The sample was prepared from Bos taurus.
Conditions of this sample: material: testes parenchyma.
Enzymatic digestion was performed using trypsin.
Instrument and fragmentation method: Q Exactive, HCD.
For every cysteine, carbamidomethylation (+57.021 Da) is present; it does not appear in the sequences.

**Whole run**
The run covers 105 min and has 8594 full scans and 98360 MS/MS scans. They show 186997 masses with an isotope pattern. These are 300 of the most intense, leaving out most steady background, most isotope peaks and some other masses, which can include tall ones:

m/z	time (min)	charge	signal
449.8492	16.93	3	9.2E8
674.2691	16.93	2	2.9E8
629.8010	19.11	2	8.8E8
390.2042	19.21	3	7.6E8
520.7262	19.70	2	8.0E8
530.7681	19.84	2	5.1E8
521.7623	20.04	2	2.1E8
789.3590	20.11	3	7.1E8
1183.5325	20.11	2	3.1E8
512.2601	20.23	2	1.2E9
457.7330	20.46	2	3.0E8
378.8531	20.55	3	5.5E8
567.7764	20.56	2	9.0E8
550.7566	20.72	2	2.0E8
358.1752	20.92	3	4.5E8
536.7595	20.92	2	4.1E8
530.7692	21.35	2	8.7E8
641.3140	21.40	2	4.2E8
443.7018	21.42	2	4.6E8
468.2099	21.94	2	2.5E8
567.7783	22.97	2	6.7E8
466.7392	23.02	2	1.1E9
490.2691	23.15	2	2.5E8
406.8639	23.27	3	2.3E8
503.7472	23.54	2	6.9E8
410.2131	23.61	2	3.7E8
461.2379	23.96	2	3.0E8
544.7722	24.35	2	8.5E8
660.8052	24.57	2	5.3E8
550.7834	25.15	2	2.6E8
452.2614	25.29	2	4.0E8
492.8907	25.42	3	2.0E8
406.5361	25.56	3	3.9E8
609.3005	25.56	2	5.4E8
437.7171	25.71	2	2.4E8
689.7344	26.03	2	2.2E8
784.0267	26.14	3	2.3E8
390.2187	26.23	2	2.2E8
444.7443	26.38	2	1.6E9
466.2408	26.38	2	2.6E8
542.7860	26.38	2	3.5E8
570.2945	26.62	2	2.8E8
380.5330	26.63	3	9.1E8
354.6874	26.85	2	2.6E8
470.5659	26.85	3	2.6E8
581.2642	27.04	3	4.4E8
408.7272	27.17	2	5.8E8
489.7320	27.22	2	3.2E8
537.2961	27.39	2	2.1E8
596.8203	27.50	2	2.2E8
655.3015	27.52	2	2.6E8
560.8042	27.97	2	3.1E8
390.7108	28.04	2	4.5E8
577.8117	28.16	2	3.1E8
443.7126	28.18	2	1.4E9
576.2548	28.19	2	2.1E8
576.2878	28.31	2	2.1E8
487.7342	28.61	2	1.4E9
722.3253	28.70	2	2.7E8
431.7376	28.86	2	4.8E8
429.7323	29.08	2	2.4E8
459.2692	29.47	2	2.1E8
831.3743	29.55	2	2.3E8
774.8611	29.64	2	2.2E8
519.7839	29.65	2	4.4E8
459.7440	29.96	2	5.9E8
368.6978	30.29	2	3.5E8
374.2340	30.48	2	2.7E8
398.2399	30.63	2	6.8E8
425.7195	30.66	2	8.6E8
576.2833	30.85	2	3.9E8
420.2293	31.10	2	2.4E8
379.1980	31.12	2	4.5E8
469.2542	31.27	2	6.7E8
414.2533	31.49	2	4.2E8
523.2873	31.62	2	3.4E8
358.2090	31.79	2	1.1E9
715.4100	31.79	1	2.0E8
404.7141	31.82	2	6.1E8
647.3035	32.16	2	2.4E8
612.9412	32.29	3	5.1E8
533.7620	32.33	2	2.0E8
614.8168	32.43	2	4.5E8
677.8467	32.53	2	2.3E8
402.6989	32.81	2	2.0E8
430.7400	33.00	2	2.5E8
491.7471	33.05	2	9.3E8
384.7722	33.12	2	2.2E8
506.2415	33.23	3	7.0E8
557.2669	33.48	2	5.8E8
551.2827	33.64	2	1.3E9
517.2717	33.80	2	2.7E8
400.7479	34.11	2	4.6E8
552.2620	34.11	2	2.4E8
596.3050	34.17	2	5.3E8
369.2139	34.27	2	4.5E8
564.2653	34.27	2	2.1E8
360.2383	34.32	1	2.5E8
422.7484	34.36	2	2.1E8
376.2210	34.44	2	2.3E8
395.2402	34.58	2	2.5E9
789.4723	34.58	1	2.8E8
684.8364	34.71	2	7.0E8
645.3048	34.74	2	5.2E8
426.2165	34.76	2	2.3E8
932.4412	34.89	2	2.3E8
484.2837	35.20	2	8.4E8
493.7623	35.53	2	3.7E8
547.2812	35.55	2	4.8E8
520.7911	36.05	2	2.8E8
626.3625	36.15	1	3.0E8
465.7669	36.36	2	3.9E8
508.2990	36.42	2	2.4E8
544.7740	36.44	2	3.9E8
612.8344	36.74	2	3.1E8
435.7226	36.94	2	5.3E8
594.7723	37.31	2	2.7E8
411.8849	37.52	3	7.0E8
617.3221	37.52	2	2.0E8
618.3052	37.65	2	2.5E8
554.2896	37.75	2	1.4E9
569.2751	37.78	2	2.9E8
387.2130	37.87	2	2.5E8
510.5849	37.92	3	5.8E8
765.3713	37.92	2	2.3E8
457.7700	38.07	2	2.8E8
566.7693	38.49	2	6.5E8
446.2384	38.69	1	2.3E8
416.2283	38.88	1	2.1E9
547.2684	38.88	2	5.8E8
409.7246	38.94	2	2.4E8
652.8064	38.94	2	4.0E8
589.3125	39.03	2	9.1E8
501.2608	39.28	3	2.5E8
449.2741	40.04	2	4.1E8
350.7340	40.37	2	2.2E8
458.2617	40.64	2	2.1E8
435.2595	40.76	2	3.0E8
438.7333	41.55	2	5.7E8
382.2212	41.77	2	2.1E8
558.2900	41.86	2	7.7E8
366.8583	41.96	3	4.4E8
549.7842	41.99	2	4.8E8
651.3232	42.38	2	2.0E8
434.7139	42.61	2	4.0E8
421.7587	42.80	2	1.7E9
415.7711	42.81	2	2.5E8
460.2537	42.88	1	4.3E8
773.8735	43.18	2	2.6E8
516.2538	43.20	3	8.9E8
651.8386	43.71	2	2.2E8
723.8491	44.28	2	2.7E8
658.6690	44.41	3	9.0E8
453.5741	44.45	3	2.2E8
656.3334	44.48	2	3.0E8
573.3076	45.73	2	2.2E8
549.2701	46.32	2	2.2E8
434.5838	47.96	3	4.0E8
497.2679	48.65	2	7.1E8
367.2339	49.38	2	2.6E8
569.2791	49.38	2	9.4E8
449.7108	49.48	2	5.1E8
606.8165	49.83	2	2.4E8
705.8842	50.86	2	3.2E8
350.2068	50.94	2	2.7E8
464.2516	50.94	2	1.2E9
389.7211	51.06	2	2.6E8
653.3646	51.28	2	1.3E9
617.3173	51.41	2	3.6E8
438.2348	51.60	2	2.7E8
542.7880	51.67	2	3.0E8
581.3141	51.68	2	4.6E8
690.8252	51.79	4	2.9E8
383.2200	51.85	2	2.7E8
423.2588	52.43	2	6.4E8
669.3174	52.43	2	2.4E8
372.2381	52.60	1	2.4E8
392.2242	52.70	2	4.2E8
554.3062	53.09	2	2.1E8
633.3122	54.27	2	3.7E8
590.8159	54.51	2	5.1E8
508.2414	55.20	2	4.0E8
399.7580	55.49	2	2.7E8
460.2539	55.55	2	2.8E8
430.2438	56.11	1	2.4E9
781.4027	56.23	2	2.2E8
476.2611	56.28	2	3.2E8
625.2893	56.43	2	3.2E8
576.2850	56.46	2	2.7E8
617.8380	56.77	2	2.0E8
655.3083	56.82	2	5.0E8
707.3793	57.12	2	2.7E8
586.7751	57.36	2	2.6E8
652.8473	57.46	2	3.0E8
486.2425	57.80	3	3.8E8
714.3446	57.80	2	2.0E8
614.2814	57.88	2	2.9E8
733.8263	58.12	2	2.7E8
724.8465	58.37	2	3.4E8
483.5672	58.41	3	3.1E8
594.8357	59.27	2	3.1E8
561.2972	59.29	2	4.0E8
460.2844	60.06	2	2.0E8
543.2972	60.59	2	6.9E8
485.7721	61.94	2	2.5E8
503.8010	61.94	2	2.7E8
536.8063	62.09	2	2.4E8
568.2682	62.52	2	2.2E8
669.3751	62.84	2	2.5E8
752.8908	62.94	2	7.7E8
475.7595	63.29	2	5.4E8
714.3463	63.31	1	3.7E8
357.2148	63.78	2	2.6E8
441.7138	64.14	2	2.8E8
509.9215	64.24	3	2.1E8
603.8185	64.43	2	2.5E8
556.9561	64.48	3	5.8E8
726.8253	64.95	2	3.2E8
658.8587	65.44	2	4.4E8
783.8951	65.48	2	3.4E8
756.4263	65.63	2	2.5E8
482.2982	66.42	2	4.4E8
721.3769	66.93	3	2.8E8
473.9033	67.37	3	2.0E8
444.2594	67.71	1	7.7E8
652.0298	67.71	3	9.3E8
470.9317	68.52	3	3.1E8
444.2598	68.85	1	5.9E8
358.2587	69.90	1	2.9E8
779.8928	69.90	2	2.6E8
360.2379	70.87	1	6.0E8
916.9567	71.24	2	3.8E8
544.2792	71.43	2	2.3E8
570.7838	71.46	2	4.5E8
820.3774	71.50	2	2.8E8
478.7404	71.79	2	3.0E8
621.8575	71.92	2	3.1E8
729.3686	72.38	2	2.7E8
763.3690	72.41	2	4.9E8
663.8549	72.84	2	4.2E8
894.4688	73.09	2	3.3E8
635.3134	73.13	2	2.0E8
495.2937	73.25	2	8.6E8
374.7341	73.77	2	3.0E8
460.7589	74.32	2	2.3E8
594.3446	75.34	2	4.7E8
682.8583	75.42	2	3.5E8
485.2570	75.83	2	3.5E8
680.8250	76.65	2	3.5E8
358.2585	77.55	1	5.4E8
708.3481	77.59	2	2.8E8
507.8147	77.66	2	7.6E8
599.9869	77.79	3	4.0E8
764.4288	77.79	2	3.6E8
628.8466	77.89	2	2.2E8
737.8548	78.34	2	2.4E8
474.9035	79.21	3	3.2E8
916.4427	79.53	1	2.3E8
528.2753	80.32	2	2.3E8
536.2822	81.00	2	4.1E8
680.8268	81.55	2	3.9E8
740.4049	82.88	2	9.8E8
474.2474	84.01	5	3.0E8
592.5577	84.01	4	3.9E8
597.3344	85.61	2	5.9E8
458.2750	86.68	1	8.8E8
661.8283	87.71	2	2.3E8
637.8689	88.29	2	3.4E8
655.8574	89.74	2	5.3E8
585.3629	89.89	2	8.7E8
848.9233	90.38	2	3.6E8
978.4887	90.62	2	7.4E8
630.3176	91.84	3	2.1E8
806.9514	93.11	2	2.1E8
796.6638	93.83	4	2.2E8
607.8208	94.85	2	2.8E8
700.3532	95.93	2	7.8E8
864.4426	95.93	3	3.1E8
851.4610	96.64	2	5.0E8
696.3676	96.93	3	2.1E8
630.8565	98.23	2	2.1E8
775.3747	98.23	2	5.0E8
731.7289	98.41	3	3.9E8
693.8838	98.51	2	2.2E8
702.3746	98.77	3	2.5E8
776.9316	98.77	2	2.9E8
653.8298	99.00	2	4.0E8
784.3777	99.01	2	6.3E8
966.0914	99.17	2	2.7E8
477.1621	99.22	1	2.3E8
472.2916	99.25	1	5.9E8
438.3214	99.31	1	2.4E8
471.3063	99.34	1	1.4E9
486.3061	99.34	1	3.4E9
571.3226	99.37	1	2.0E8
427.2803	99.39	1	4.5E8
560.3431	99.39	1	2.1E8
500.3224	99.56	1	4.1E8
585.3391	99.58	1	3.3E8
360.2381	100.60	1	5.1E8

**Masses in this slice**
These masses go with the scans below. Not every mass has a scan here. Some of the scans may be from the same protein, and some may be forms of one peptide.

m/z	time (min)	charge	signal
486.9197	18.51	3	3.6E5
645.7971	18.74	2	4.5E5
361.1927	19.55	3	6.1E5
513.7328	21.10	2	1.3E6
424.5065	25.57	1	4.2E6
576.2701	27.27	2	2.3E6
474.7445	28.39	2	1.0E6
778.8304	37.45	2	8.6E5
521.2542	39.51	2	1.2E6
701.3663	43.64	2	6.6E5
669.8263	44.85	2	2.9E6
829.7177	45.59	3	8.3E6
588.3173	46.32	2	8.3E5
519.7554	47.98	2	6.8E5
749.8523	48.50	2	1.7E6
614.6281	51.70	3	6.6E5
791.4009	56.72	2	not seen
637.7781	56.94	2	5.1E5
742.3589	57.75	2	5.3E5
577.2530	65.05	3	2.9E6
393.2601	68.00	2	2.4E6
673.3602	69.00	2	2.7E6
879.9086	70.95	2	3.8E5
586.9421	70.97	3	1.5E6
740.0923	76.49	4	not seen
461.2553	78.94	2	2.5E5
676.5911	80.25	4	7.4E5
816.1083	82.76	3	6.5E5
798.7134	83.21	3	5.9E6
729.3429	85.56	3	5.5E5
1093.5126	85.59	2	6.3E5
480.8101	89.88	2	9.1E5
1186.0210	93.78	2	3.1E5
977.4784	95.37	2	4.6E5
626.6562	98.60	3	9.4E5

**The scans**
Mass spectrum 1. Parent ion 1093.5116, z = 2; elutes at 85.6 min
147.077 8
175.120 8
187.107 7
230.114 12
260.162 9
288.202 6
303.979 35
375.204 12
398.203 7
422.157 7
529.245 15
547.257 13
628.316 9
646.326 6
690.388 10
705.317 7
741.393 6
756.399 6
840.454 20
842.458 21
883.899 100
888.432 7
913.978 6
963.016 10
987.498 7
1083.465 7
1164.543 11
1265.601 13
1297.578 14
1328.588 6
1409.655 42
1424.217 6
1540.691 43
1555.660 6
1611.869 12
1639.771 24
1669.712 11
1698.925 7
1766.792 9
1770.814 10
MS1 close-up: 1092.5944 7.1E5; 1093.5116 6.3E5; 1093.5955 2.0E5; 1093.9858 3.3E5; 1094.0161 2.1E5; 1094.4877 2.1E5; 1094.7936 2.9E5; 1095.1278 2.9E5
Suggested sequence: SVTQMVMGSTFEDEQEVIR
Conf.: secure
Fragment annotation: y1 at 175.120; b2 at 187.107; internal-TQ at 230.114; a3 at 260.162; y2 at 288.202; b4-H2O at 398.203; b5-H2O at 529.245; b5 at 547.257; b6-H2O at 628.316; b6 at 646.326; y12++ at 705.317; y6-NH3 at 756.399; y7 at 888.432; y9 at 1164.543; y10 at 1265.601; y12 at 1409.655; y13 at 1540.691; y14 at 1639.771; y15 at 1770.814

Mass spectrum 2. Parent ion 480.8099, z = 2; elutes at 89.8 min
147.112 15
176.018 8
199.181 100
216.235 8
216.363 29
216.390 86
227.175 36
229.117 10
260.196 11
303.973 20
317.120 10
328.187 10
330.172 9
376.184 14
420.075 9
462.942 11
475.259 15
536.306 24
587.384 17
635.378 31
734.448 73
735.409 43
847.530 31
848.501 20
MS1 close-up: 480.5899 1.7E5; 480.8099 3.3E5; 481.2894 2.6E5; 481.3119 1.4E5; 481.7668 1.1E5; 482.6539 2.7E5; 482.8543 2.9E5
Suggested sequence: ILVVEFIK
Conf.: secure
Fragment annotation: y1 at 147.112; a2 at 199.181; b2 at 227.175; internal-VE at 229.117; y2 at 260.196; internal-VVE at 328.187; internal-VEF at 376.184; y4 at 536.306; y5 at 635.378; y6 at 734.448; y7 at 847.530

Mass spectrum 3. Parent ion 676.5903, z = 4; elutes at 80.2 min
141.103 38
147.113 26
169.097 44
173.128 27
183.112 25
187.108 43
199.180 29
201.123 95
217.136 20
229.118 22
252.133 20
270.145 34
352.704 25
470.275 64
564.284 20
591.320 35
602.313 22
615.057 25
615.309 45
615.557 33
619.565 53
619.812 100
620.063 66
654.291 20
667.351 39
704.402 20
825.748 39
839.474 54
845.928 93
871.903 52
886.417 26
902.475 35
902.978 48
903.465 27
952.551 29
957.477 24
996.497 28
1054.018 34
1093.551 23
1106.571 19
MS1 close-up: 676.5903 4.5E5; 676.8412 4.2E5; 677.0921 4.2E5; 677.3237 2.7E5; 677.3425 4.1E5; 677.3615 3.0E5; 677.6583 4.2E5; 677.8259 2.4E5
Suggested sequence: EVPATVDGMLGGYGHISSIDINSSRK
Conf.: probable
Fragment annotation: y1 at 147.113; a2 at 201.123; b2 at 229.118; internal-PAT-H2O at 252.133; internal-PAT at 270.145; y6++ at 352.704; y16+++ at 564.284; y5 at 591.320; y24++++ at 619.565; y24++++ isotope at 619.812; y24++++ 2nd isotope at 620.063; y6 at 704.402; y24+++ at 825.748; y16++ at 845.928; b18++ at 886.417; y17++ at 902.475; y17++ isotope at 902.978; y19++ at 996.497; y20++ at 1054.018; y10 at 1106.571

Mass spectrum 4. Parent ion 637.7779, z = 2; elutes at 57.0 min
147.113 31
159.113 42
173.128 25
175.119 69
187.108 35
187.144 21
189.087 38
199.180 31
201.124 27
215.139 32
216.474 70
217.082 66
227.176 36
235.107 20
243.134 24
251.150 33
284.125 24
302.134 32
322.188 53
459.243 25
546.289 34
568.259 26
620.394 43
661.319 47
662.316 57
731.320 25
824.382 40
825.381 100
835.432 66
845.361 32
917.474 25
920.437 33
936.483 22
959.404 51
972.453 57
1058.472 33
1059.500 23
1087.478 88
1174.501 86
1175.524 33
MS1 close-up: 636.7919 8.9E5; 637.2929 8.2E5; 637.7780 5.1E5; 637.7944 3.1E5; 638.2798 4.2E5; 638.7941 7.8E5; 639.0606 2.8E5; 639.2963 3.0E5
Suggested sequence: SEVNNYMDFR
Conf.: secure
Fragment annotation: y1 at 175.119; a2 at 189.087; b2 at 217.082; y2 at 322.188; y4 at 568.259; y5 at 731.320; y6 at 845.361; y7 at 959.404; y8 at 1058.472
Probably co-isolated: VSDFYDIEER (2+), giving b2 at 187.108; b3 at 302.134; y4 at 546.289; y5 at 661.319; y6 at 824.382

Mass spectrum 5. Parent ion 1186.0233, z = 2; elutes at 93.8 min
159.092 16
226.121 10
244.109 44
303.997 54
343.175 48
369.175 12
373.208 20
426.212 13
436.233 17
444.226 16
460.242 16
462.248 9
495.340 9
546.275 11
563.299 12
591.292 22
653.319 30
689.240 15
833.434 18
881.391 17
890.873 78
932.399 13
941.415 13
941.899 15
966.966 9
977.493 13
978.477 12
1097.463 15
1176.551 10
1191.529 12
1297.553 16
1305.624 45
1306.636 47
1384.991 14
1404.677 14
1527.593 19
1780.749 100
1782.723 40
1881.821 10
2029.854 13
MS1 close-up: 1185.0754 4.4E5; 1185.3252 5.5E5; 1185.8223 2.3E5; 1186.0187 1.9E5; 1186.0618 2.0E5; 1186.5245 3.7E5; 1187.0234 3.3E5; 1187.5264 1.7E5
Suggested sequence: GWVFTPGVDDAESECGLDNFR
Conf.: probable
Fragment annotation: Imm-W at 159.092; b2 at 244.109; b3 at 343.175; internal-PGVD at 369.175; y3 at 436.233; a5 at 563.299; b5 at 591.292; y7 at 881.391; y16++ at 890.873; y17-H2O++ at 932.399; y17++ at 941.415; y9 at 1097.463; y11 at 1297.553; y13 at 1527.593; y16 at 1780.749; y17 at 1881.821

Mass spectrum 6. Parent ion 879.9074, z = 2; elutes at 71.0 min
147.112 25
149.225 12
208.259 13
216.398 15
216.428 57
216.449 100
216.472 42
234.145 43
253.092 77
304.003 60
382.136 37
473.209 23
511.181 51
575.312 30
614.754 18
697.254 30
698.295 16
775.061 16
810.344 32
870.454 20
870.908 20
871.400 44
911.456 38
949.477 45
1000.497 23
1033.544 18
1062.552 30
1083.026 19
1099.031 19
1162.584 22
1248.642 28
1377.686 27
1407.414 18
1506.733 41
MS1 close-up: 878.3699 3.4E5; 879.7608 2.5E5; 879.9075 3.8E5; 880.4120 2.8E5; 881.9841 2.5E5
Suggested sequence: DHEEWICTINNISK
Conf.: secure
Fragment annotation: y1 at 147.112; y2 at 234.145; b2 at 253.092; b3 at 382.136; b4 at 511.181; y5 at 575.312; b5 at 697.254; b11-NH3++ at 698.295; b6 at 810.344; prec-H2O++ at 870.908; prec-NH3++ at 871.400; y8 at 949.477; y9 at 1062.552; y10 at 1248.642; y11 at 1377.686; y12 at 1506.733

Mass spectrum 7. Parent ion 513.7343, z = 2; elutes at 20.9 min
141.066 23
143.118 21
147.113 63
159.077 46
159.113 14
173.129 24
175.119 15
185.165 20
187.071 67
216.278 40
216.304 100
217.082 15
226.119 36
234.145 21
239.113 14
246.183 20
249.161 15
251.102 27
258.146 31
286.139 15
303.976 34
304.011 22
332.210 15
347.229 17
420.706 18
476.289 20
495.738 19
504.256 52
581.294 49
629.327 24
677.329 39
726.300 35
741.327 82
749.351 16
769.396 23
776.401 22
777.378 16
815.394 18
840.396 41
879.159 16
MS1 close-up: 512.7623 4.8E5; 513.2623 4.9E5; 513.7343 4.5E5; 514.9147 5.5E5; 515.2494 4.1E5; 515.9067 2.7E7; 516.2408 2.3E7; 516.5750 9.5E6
Suggested sequence: GEVCSM(ox)ISK
Conf.: secure
Fragment annotation: y1 at 147.113; a2 at 159.077; b2 at 187.071; y2 at 234.145; a3 at 258.146; b3 at 286.139; y3 at 347.229; y7++ at 420.706; y5 at 581.294; y6-CH4SO at 677.329; y6 at 741.327; y7-CH4SO at 776.401; y7 at 840.396

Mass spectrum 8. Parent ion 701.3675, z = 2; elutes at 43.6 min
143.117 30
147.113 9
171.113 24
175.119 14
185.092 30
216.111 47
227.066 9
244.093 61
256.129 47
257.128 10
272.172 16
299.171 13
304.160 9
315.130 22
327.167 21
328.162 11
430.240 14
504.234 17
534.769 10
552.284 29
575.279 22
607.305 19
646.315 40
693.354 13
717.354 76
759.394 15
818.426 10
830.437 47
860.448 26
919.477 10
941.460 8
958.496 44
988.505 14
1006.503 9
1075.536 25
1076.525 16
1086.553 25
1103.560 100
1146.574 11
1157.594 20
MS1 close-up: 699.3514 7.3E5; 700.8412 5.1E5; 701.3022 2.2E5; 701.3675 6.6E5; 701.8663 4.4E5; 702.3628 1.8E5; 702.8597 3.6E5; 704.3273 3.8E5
Suggested sequence: GLQPSTTDQDLVK
Conf.: secure
Fragment annotation: a2 at 143.117; y1 at 147.113; b2 at 171.113; b3 at 299.171; y10++ at 552.284; y11-H2O++ at 607.305; y7 at 818.426; y8 at 919.477; y9-H2O at 988.505; y9 at 1006.503; y10 at 1103.560
Probably co-isolated: DQAQQLAAAAEER (2+), giving y1 at 175.119; b2 at 244.093; y2 at 304.160; b3 at 315.130; y5 at 575.279; y6 at 646.315; y7 at 717.354; y8 at 830.437; y9 at 958.496; y10 at 1086.553; y11 at 1157.594

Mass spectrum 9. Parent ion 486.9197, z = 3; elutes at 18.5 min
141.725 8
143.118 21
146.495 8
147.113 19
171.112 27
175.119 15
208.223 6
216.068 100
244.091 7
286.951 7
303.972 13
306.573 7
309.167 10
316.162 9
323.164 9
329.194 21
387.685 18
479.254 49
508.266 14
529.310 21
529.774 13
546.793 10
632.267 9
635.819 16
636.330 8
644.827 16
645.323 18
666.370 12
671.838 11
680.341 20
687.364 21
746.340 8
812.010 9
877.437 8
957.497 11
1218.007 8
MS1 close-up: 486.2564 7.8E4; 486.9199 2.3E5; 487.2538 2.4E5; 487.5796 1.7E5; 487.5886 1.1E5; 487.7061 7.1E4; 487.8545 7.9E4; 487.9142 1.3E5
Suggested sequence: VAETTPGHHTVPGR
Conf.: secure
Fragment annotation: a2 at 143.118; b2 at 171.112; y1 at 175.119; y3 at 329.194; y9++ at 479.254; y5 at 529.310; y10++ at 529.774; y12-H2O++ at 635.819; y12++ at 644.827; y6 at 666.370; y13-NH3++ at 671.838; y13++ at 680.341; y9 at 957.497

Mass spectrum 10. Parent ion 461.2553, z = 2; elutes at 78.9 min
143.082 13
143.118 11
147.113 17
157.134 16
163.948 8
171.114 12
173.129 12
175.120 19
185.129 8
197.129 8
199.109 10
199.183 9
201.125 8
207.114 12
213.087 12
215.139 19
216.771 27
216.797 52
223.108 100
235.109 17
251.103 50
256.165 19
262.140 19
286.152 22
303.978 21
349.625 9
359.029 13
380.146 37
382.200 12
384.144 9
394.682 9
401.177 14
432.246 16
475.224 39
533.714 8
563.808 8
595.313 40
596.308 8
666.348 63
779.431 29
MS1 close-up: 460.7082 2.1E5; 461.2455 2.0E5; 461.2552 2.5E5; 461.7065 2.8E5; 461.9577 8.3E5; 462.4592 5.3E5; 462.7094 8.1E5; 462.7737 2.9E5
Suggested sequence: AAIADYLGK
Conf.: secure
Fragment annotation: b2 at 143.082; y1 at 147.113; b3 at 256.165; y5 at 595.313; y6 at 666.348; y7 at 779.431

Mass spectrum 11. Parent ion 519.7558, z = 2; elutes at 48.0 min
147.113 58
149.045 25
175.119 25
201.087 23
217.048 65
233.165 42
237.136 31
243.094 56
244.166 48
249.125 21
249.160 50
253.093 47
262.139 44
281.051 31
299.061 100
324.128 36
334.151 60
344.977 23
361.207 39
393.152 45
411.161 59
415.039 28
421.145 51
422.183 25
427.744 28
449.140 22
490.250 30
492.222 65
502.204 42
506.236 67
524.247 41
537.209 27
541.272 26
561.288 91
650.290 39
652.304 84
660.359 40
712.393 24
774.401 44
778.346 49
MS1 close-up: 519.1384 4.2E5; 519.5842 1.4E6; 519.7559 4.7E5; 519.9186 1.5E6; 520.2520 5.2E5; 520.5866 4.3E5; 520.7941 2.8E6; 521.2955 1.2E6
Suggested sequence: FLQIDSCR
Conf.: probable
Fragment annotation: y1 at 175.119; a2 at 233.165; y3 at 422.183; y4 at 537.209; y5 at 650.290; y6 at 778.346

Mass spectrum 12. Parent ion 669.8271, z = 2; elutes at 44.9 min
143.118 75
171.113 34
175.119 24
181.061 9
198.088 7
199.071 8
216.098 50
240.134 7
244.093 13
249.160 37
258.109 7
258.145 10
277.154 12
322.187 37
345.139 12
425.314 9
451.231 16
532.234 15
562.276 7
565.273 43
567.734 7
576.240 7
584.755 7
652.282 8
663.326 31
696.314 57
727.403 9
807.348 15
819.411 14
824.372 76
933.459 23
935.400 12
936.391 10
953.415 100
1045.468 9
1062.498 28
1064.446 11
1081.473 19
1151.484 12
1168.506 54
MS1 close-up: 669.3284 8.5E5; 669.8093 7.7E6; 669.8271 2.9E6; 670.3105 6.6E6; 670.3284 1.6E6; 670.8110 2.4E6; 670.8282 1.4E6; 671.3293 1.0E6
Suggested sequence: LYENGVTNCLR
Conf.: secure
Fragment annotation: y1 at 175.119; a2 at 249.160; b2 at 277.154; y4 at 562.276; y5 at 663.326; y7 at 819.411; y8 at 933.459; y9-NH3 at 1045.468; y9 at 1062.498
Probably co-isolated: GISQEQMNEFR (2+), giving b2 at 171.113; b3 at 258.145; y2 at 322.187; y3 at 451.231; y4 at 565.273; y5 at 696.314; y6 at 824.372; y7 at 953.415; y8 at 1081.473; y9 at 1168.506

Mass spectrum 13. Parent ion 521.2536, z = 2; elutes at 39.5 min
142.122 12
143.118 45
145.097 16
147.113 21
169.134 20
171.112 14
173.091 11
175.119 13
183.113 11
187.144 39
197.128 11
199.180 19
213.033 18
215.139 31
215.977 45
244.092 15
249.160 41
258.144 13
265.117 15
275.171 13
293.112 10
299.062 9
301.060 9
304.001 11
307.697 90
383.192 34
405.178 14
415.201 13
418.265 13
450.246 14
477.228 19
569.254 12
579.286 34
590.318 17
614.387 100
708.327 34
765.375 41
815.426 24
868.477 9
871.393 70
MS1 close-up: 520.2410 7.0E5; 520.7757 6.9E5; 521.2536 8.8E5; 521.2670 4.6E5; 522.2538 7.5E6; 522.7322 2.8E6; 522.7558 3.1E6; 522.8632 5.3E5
Suggested sequence: AVYEEFQR
Conf.: secure
Fragment annotation: a2 at 143.118; b2 at 171.112; y1 at 175.119; internal-EFQ at 405.178; y3 at 450.246; y4 at 579.286; y5 at 708.327; y6 at 871.393

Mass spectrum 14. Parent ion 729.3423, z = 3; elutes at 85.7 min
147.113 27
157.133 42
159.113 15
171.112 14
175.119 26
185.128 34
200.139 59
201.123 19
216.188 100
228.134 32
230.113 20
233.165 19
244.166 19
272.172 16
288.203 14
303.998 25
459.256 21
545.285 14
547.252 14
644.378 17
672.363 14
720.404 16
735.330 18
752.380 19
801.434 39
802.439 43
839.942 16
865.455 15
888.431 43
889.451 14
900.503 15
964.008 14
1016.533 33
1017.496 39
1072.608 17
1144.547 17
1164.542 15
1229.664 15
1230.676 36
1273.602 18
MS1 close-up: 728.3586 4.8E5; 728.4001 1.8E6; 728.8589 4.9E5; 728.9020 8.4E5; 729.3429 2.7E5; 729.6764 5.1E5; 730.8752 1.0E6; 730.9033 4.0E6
The same neutral mass as scan 1, at another charge and at about the same time. The peaks in common include that scan's b5, y1, y2, y7 and y9.
Suggested sequence: SVTQMVMGSTFEDEQEVIR
Conf.: probable
Fragment annotation: a2 at 159.113; y1 at 175.119; y2 at 288.203; b5 at 547.252; y5 at 644.378; y7 at 888.431; y8 at 1017.496; y9 at 1164.542

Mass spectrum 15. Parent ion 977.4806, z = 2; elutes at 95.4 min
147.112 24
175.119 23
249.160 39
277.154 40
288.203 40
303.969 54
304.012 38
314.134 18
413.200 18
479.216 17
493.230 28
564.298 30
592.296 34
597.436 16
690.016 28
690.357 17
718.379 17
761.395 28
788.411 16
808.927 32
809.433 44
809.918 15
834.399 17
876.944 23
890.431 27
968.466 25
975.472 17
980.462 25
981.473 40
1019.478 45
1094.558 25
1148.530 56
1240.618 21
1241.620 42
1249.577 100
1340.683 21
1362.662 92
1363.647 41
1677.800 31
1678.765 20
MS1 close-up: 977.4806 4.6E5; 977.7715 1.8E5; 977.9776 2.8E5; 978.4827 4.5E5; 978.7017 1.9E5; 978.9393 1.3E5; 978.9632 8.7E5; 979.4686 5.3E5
Suggested sequence: YITDVLTEEEACEILR
Conf.: secure
Fragment annotation: y1 at 175.119; a2 at 249.160; b2 at 277.154; y2 at 288.203; b4 at 493.230; a5 at 564.298; b5 at 592.296; y5 at 690.357; y6 at 761.395; b7-H2O at 788.411; y7 at 890.431; prec-H2O++ at 968.466; y8 at 1019.478; y9 at 1148.530; y10 at 1249.577; y11 at 1362.662; y14 at 1677.800

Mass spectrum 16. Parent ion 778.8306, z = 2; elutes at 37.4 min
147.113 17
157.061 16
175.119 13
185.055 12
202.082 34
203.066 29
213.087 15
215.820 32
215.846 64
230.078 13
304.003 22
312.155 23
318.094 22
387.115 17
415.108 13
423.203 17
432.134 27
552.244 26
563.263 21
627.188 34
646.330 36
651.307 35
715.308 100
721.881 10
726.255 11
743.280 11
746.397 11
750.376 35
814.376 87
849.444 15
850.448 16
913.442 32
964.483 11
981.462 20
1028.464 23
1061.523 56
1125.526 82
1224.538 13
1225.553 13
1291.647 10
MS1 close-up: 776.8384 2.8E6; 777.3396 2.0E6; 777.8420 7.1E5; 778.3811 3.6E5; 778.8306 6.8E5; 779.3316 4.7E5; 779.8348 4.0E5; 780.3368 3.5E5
Suggested sequence: SDDNPDVVYETM(ox)R
Conf.: secure
Fragment annotation: y1 at 175.119; b2-H2O at 185.055; internal-DN-CO at 202.082; b2 at 203.066; internal-PD at 213.087; internal-DN at 230.078; internal-PDV at 312.155; b3 at 318.094; b4-NH3 at 415.108; y3 at 423.203; b4 at 432.134; y4 at 552.244; y9++ at 563.263; b6-NH3 at 627.188; y5-CH4SO at 651.307; y5 at 715.308; b7-NH3 at 726.255; b7 at 743.280; y6-CH4SO at 750.376; y6 at 814.376; y7-CH4SO at 849.444; y7-CH4SO isotope at 850.448; y7 at 913.442; y8 at 1028.464; y9-CH4SO at 1061.523; y9 at 1125.526

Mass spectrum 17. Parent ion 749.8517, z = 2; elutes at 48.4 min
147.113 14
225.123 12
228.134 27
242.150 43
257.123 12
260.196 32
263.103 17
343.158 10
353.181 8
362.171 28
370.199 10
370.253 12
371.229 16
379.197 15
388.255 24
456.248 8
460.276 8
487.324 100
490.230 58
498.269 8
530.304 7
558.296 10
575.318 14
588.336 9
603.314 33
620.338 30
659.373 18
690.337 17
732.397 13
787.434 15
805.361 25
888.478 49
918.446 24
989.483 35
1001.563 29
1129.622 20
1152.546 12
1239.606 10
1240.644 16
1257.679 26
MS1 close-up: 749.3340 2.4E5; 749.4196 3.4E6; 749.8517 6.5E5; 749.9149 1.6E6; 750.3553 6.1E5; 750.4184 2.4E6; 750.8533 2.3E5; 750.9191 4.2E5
Suggested sequence: TGTSYALDCGAGIGR
Conf.: probable
Fragment annotation: y6 at 530.304; y7 at 690.337; y8 at 805.361; y9 at 918.446; y10 at 989.483; y11 at 1152.546
Probably co-isolated: LQQQLTQAQEALK (2+), giving y1 at 147.113; b2 at 242.150; y2 at 260.196; y4 at 460.276; b4 at 498.269; y5 at 588.336; y6 at 659.373; y7 at 787.434; y8 at 888.478; y9 at 1001.563; y10 at 1129.622; y11 at 1257.679

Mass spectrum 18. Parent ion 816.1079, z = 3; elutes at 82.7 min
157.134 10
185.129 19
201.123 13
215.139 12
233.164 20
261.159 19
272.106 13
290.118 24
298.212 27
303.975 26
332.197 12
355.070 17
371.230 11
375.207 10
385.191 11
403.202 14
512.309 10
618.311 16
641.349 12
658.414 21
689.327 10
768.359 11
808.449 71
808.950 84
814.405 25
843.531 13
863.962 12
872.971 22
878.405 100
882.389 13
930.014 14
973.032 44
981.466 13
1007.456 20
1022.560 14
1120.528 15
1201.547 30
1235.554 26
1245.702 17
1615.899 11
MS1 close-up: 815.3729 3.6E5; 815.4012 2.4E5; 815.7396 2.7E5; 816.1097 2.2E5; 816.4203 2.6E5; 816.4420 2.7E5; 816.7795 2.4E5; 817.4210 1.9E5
Suggested sequence: MGTLVSLEPSSVTSDVGKPVLTTK
Conf.: probable
Fragment annotation: b3-H2O at 272.106; b3 at 290.118; internal-GTLV at 371.230; a4 at 375.207; b4-H2O at 385.191; b4 at 403.202; y6 at 658.414; y16++ at 808.449; y16++ isotope at 808.950; y8 at 843.531; y17-H2O++ at 863.962; y17++ at 872.971; y19++ at 973.032; y20++ at 1022.560; y12 at 1245.702; y16 at 1615.899
Probably co-isolated: AILVDLEPGTM(ox)DSVR (2+), giving b2 at 185.129; b3 at 298.212; b5 at 512.309; y8 at 878.405; y10 at 1120.528; y11 at 1235.554

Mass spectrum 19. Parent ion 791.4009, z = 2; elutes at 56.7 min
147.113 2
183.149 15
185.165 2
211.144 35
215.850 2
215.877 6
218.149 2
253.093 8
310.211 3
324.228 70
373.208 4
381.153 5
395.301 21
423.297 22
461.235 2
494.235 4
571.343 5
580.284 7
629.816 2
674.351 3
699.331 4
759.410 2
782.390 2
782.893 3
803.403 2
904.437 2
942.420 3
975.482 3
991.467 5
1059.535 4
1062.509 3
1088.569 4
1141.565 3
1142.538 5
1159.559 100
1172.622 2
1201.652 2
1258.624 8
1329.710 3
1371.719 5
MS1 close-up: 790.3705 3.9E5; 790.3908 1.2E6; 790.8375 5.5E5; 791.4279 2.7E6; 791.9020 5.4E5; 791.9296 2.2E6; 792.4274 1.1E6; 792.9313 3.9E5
Suggested sequence: DHQIITIQEMPEK
Conf.: probable
Fragment annotation: y1 at 147.113; b2 at 253.093; y3 at 373.208; b3 at 381.153; b4 at 494.235; prec-H2O++ at 782.390; prec-NH3++ at 782.893; y8 at 975.482; y9 at 1088.569; y10 at 1201.652; y11 at 1329.710

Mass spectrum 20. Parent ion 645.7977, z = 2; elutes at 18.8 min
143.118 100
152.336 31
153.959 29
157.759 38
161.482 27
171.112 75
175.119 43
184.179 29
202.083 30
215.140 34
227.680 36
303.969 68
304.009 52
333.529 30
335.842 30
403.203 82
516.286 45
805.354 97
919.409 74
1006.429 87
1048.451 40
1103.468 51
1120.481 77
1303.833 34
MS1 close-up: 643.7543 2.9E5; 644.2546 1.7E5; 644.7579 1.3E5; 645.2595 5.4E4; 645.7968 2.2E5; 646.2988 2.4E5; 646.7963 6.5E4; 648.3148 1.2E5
Suggested sequence: AVNSNCEINNR
Conf.: secure
Fragment annotation: a2 at 143.118; b2 at 171.112; y1 at 175.119; internal-NS at 202.083; y3 at 403.203; y4 at 516.286; y6 at 805.354; y7 at 919.409; y8 at 1006.429; y9-NH3 at 1103.468; y9 at 1120.481

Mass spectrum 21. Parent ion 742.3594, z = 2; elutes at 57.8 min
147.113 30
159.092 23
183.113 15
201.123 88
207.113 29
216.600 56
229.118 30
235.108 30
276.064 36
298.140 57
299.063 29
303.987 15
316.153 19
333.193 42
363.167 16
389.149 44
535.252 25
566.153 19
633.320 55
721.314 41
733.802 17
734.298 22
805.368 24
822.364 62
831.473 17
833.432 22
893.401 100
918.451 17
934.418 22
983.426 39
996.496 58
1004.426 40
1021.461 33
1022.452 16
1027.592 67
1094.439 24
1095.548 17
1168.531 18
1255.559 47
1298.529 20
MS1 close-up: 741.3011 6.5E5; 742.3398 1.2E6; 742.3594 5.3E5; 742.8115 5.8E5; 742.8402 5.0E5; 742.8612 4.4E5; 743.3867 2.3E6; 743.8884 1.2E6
Suggested sequence: DCLVYSIPTNSSK
Conf.: secure
Fragment annotation: y1 at 147.113; b2 at 276.064; b3 at 389.149; y6 at 633.320; y8 at 833.432; y9 at 996.496
Probably co-isolated: EVSFQATGESDWK (2+), giving b2 at 229.118; b3 at 316.153; y2 at 333.193; y4 at 535.252; y6 at 721.314; y7 at 822.364; y8 at 893.401; y9 at 1021.461; y10 at 1168.531; y11 at 1255.559

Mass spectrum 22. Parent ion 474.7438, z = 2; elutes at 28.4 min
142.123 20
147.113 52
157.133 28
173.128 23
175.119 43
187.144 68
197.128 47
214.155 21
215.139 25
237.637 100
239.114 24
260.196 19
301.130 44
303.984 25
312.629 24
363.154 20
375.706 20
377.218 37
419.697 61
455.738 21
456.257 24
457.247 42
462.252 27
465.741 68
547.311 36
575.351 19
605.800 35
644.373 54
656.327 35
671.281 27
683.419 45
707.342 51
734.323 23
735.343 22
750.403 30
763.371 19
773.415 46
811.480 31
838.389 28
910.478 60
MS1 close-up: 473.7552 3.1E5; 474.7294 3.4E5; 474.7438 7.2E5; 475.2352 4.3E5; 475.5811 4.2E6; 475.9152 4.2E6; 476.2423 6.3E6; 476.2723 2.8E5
Suggested sequence: QLCSEALK
Conf.: secure
Fragment annotation: y1 at 147.113; a2 at 214.155; y2 at 260.196; prec-H2O++ at 465.741; y5 at 547.311; b6-H2O at 671.281; y6 at 707.342

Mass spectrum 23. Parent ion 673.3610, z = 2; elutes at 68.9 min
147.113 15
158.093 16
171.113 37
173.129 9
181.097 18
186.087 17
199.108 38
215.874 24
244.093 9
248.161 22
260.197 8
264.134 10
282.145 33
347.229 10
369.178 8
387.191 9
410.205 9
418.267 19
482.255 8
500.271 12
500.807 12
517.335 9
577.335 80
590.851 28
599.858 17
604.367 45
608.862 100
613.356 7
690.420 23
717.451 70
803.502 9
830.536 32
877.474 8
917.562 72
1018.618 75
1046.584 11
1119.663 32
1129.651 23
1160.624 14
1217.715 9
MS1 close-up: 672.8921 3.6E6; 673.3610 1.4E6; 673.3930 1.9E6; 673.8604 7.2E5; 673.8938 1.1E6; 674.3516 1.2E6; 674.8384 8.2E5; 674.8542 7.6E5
Suggested sequence: NANENLLPGYLK
Conf.: secure
Fragment annotation: y1 at 147.113; a2 at 158.093; b2 at 186.087; y2 at 260.197; y5 at 577.335; y6 at 690.420; y7 at 803.502; y9 at 1046.584; y10 at 1160.624

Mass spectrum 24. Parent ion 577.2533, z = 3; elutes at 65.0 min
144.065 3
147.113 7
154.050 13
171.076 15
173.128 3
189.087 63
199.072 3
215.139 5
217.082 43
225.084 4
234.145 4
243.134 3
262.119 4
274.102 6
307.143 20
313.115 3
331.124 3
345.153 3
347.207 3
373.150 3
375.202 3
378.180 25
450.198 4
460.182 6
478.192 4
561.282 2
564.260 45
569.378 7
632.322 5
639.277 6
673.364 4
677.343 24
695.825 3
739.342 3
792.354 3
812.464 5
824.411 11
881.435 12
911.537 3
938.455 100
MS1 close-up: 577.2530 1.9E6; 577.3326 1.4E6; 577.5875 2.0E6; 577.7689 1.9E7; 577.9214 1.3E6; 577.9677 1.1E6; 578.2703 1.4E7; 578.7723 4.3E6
Suggested sequence: no peptide assigned
Several fragments fit a peptide of similar m/z: SEGGFIWACK (2+), giving y1 at 147.113; b2 at 217.082; b3 at 274.102; y2 at 307.143; b4 at 331.124; y3 at 378.180; b5 at 478.192; y4 at 564.260; y5 at 677.343; y6 at 824.411; y7 at 881.435; y8 at 938.455

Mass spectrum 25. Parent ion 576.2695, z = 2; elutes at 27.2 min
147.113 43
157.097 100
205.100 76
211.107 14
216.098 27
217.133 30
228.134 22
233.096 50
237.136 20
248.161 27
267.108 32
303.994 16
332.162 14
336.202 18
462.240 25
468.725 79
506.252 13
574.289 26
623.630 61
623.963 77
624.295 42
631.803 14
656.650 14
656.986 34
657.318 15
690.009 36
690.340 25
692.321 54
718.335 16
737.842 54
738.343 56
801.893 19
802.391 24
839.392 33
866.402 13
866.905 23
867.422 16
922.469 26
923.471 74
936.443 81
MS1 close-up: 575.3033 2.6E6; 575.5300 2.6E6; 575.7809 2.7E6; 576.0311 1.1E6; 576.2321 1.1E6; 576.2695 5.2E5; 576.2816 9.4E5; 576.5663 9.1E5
Suggested sequence: TNPFGESGGGTK
Conf.: secure
Fragment annotation: y1 at 147.113; b2 at 216.098; y2 at 248.161; y10++ at 468.725; y6 at 506.252; y8 at 692.321; y9 at 839.392; y10 at 936.443

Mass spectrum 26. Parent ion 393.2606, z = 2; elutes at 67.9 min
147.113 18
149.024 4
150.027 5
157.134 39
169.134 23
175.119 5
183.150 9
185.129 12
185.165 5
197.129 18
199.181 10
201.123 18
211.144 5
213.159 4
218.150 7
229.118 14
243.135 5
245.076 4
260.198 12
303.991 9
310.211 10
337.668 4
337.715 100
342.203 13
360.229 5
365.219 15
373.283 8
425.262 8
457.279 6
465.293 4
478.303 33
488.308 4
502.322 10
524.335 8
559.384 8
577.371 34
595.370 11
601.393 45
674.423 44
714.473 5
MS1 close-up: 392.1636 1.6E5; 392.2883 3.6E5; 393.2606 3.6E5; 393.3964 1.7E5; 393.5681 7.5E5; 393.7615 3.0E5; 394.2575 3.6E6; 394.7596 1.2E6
Suggested sequence: ALLEVLK
Conf.: probable
Alternative assignments: LAEVILK [outside chance]
Fragment annotation under the best match: y1 at 147.113; a2 at 157.134; b2 at 185.129; y2 at 260.198; internal-LEV at 342.203; y4 at 488.308; y5 at 601.393; y6 at 714.473
Probably co-isolated: LPVIFAK (2+), giving b2 at 211.144; y2 at 218.150; b3 at 310.211; y3 at 365.219; y4 at 478.303; y5 at 577.371; y6 at 674.423

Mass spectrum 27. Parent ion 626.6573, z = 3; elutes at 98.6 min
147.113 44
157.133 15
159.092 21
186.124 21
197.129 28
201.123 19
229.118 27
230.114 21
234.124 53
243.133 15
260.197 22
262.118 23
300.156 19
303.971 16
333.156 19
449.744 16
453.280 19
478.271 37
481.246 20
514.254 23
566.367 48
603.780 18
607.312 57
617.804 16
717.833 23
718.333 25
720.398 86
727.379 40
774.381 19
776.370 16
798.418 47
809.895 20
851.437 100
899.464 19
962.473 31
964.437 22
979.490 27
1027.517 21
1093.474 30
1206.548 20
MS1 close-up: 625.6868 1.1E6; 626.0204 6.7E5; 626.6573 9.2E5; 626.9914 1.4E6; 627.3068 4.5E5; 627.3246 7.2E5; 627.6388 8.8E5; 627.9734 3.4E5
Suggested sequence: not identified

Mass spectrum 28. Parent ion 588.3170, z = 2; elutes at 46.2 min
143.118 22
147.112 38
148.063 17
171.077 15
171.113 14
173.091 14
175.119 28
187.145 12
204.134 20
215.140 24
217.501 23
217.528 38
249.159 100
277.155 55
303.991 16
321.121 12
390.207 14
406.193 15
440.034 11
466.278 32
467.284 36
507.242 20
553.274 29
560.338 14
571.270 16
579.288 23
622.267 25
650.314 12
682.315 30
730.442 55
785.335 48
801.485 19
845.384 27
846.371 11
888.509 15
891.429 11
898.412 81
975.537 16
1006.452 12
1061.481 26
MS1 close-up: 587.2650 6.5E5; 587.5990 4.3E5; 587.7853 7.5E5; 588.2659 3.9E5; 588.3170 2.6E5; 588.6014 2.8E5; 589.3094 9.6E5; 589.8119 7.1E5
Suggested sequence: EASSAGLGSIGVK
Conf.: secure
Fragment annotation: y1 at 147.112; a2 at 173.091; y6 at 560.338; y8 at 730.442; y9 at 801.485; y10 at 888.509; y11 at 975.537

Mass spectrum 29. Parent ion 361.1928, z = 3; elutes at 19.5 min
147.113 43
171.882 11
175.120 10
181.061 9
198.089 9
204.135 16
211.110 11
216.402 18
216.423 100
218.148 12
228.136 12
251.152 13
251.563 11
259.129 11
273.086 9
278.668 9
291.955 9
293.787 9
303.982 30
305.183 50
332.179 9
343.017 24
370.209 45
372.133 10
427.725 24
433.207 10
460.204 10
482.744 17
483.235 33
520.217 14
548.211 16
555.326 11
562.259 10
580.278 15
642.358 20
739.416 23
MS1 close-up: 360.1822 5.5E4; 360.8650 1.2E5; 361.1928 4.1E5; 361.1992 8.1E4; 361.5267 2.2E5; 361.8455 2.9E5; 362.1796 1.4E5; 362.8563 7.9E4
Suggested sequence: VQDPSHISAK
Conf.: secure
Fragment annotation: y1 at 147.113; b2-NH3 at 211.110; y2 at 218.148; b2 at 228.136; internal-HI at 251.152; y3 at 305.183; y7++ at 370.209; y8++ at 427.725; y9-H2O++ at 482.744; y9-NH3++ at 483.235; y5 at 555.326; y6 at 642.358; y7 at 739.416

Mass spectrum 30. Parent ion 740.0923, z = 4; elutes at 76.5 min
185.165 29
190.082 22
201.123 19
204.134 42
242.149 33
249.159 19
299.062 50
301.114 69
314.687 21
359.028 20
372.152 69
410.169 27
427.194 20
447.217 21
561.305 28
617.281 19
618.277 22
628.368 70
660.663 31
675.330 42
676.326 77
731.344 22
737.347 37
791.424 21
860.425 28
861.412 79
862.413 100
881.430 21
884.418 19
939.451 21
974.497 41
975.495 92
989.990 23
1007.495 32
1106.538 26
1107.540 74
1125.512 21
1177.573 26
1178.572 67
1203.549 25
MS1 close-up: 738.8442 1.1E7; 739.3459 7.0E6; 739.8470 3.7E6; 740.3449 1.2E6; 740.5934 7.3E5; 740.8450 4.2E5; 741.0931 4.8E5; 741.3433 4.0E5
Suggested sequence: not identified
Several fragments fit a peptide of similar m/z: DGQAMLWDLNEGK (2+), giving y2 at 204.134; b3 at 301.114; b4 at 372.152; y4 at 447.217; y6 at 675.330; y7 at 861.412; y8 at 974.497

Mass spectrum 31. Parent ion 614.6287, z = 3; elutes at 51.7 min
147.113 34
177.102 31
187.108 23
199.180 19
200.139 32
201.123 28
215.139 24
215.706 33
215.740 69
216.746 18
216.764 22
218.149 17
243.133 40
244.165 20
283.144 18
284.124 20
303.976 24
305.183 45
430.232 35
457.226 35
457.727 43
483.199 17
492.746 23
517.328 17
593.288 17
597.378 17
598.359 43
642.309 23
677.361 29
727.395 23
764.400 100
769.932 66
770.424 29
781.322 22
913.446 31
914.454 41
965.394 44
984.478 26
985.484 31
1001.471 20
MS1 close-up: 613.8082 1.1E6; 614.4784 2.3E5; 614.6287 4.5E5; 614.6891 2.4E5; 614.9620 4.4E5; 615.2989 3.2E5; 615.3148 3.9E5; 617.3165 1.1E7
Suggested sequence: SPHPGAESSDISCLVSAK
Conf.: probable
Fragment annotation: y1 at 147.113; y2-H2O at 200.139; y2-NH3 at 201.123; y2 at 218.149; y3 at 305.183; y8-H2O++ at 430.232; b10++ at 483.199; y5 at 517.328; y6 at 677.361; y7 at 764.400; b10 at 965.394

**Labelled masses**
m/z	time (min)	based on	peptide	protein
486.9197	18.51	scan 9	VAETTPGHHTVPGR	PCM1
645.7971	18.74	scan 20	AVNSNCEINNR	PCM1
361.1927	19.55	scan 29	VQDPSHISAK	PARD3
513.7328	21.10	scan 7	GEVCSM(ox)ISK	ZW10
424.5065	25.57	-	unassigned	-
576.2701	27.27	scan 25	TNPFGESGGGTK	APPL1
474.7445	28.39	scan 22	QLCSEALK	ENOSF1
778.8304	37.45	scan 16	SDDNPDVVYETM(ox)R	APPL1
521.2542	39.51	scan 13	AVYEEFQR	HERC6
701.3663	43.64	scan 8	GLQPSTTDQDLVK	RBMS2
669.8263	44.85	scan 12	LYENGVTNCLR	CYP20A1
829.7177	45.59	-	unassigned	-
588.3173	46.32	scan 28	EASSAGLGSIGVK	SCAF1
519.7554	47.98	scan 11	FLQIDSCR	ENOSF1
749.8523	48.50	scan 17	TGTSYALDCGAGIGR	NTMT1
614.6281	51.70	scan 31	SPHPGAESSDISCLVSAK	HERC6
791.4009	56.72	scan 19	DHQIITIQEMPEK	MCM3
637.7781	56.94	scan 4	SEVNNYMDFR	HERC6
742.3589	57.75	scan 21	DCLVYSIPTNSSK	ZW10
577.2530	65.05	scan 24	unassigned	-
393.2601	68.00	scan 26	ALLEVLK	a variant or close relative of HERC6
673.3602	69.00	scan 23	NANENLLPGYLK	LACTB
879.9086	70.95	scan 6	DHEEWICTINNISK	APPL1
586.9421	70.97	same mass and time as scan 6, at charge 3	DHEEWICTINNISK	APPL1
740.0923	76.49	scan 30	unassigned	-
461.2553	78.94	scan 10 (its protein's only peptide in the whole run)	AAIADYLGK	DNAH6 (rests on one peptide)
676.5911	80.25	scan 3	EVPATVDGMLGGYGHISSIDINSSRK	NTMT1
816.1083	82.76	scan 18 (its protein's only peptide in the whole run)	MGTLVSLEPSSVTSDVGKPVLTTK	PSMG3 (rests on one peptide)
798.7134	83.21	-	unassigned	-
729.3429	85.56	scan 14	SVTQMVMGSTFEDEQEVIR	CYP20A1
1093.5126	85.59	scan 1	SVTQMVMGSTFEDEQEVIR	CYP20A1
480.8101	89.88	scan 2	ILVVEFIK	HERC6
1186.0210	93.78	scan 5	GWVFTPGVDDAESECGLDNFR	PMVK
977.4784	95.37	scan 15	YITDVLTEEEACEILR	ENOSF1
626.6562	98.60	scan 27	unassigned	-

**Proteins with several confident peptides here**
- Scans 1, 12 and 14: 2 peptides of Cytochrome P450 20A1 (CYP20A1, Q5E980). These scans cover residues 126-136 and 175-193 of its 462 residues.
- Scans 2, 4, 13, 26 and 31: 5 peptides of HECT and RLD domain containing E3 ubiquitin protein ligase family member 6 (HERC6, F1N7C1) or of its close relatives.
- Scans 3 and 17: 2 peptides of N-terminal Xaa-Pro-Lys N-methyltransferase 1 (NTMT1, Q2T9N3). These scans cover residues 22-47 and 60-74 of its 223 residues.
- Scans 6, 16 and 25: 3 peptides of DCC-interacting protein 13-alpha (APPL1, A5PKI0). These scans cover residues 362-375, 478-489 and 513-525 of its 708 residues.
- Scans 7 and 21: 2 peptides of Centromere/kinetochore protein zw10 homolog (ZW10, A0AAF6DLP6). These scans cover residues 36-44 and 345-357 of its 785 residues.
- Scans 9 and 20: 2 peptides of Pericentriolar material 1 (PCM1, A0A3Q1LX22). These scans cover residues 425-438 and 712-722 of its 2158 residues.
- Scans 11, 15 and 22: 3 peptides of Mitochondrial enolase superfamily member 1 (ENOSF1, Q2KIA9). These scans cover residues 154-169, 206-213 and 324-331 of its 443 residues.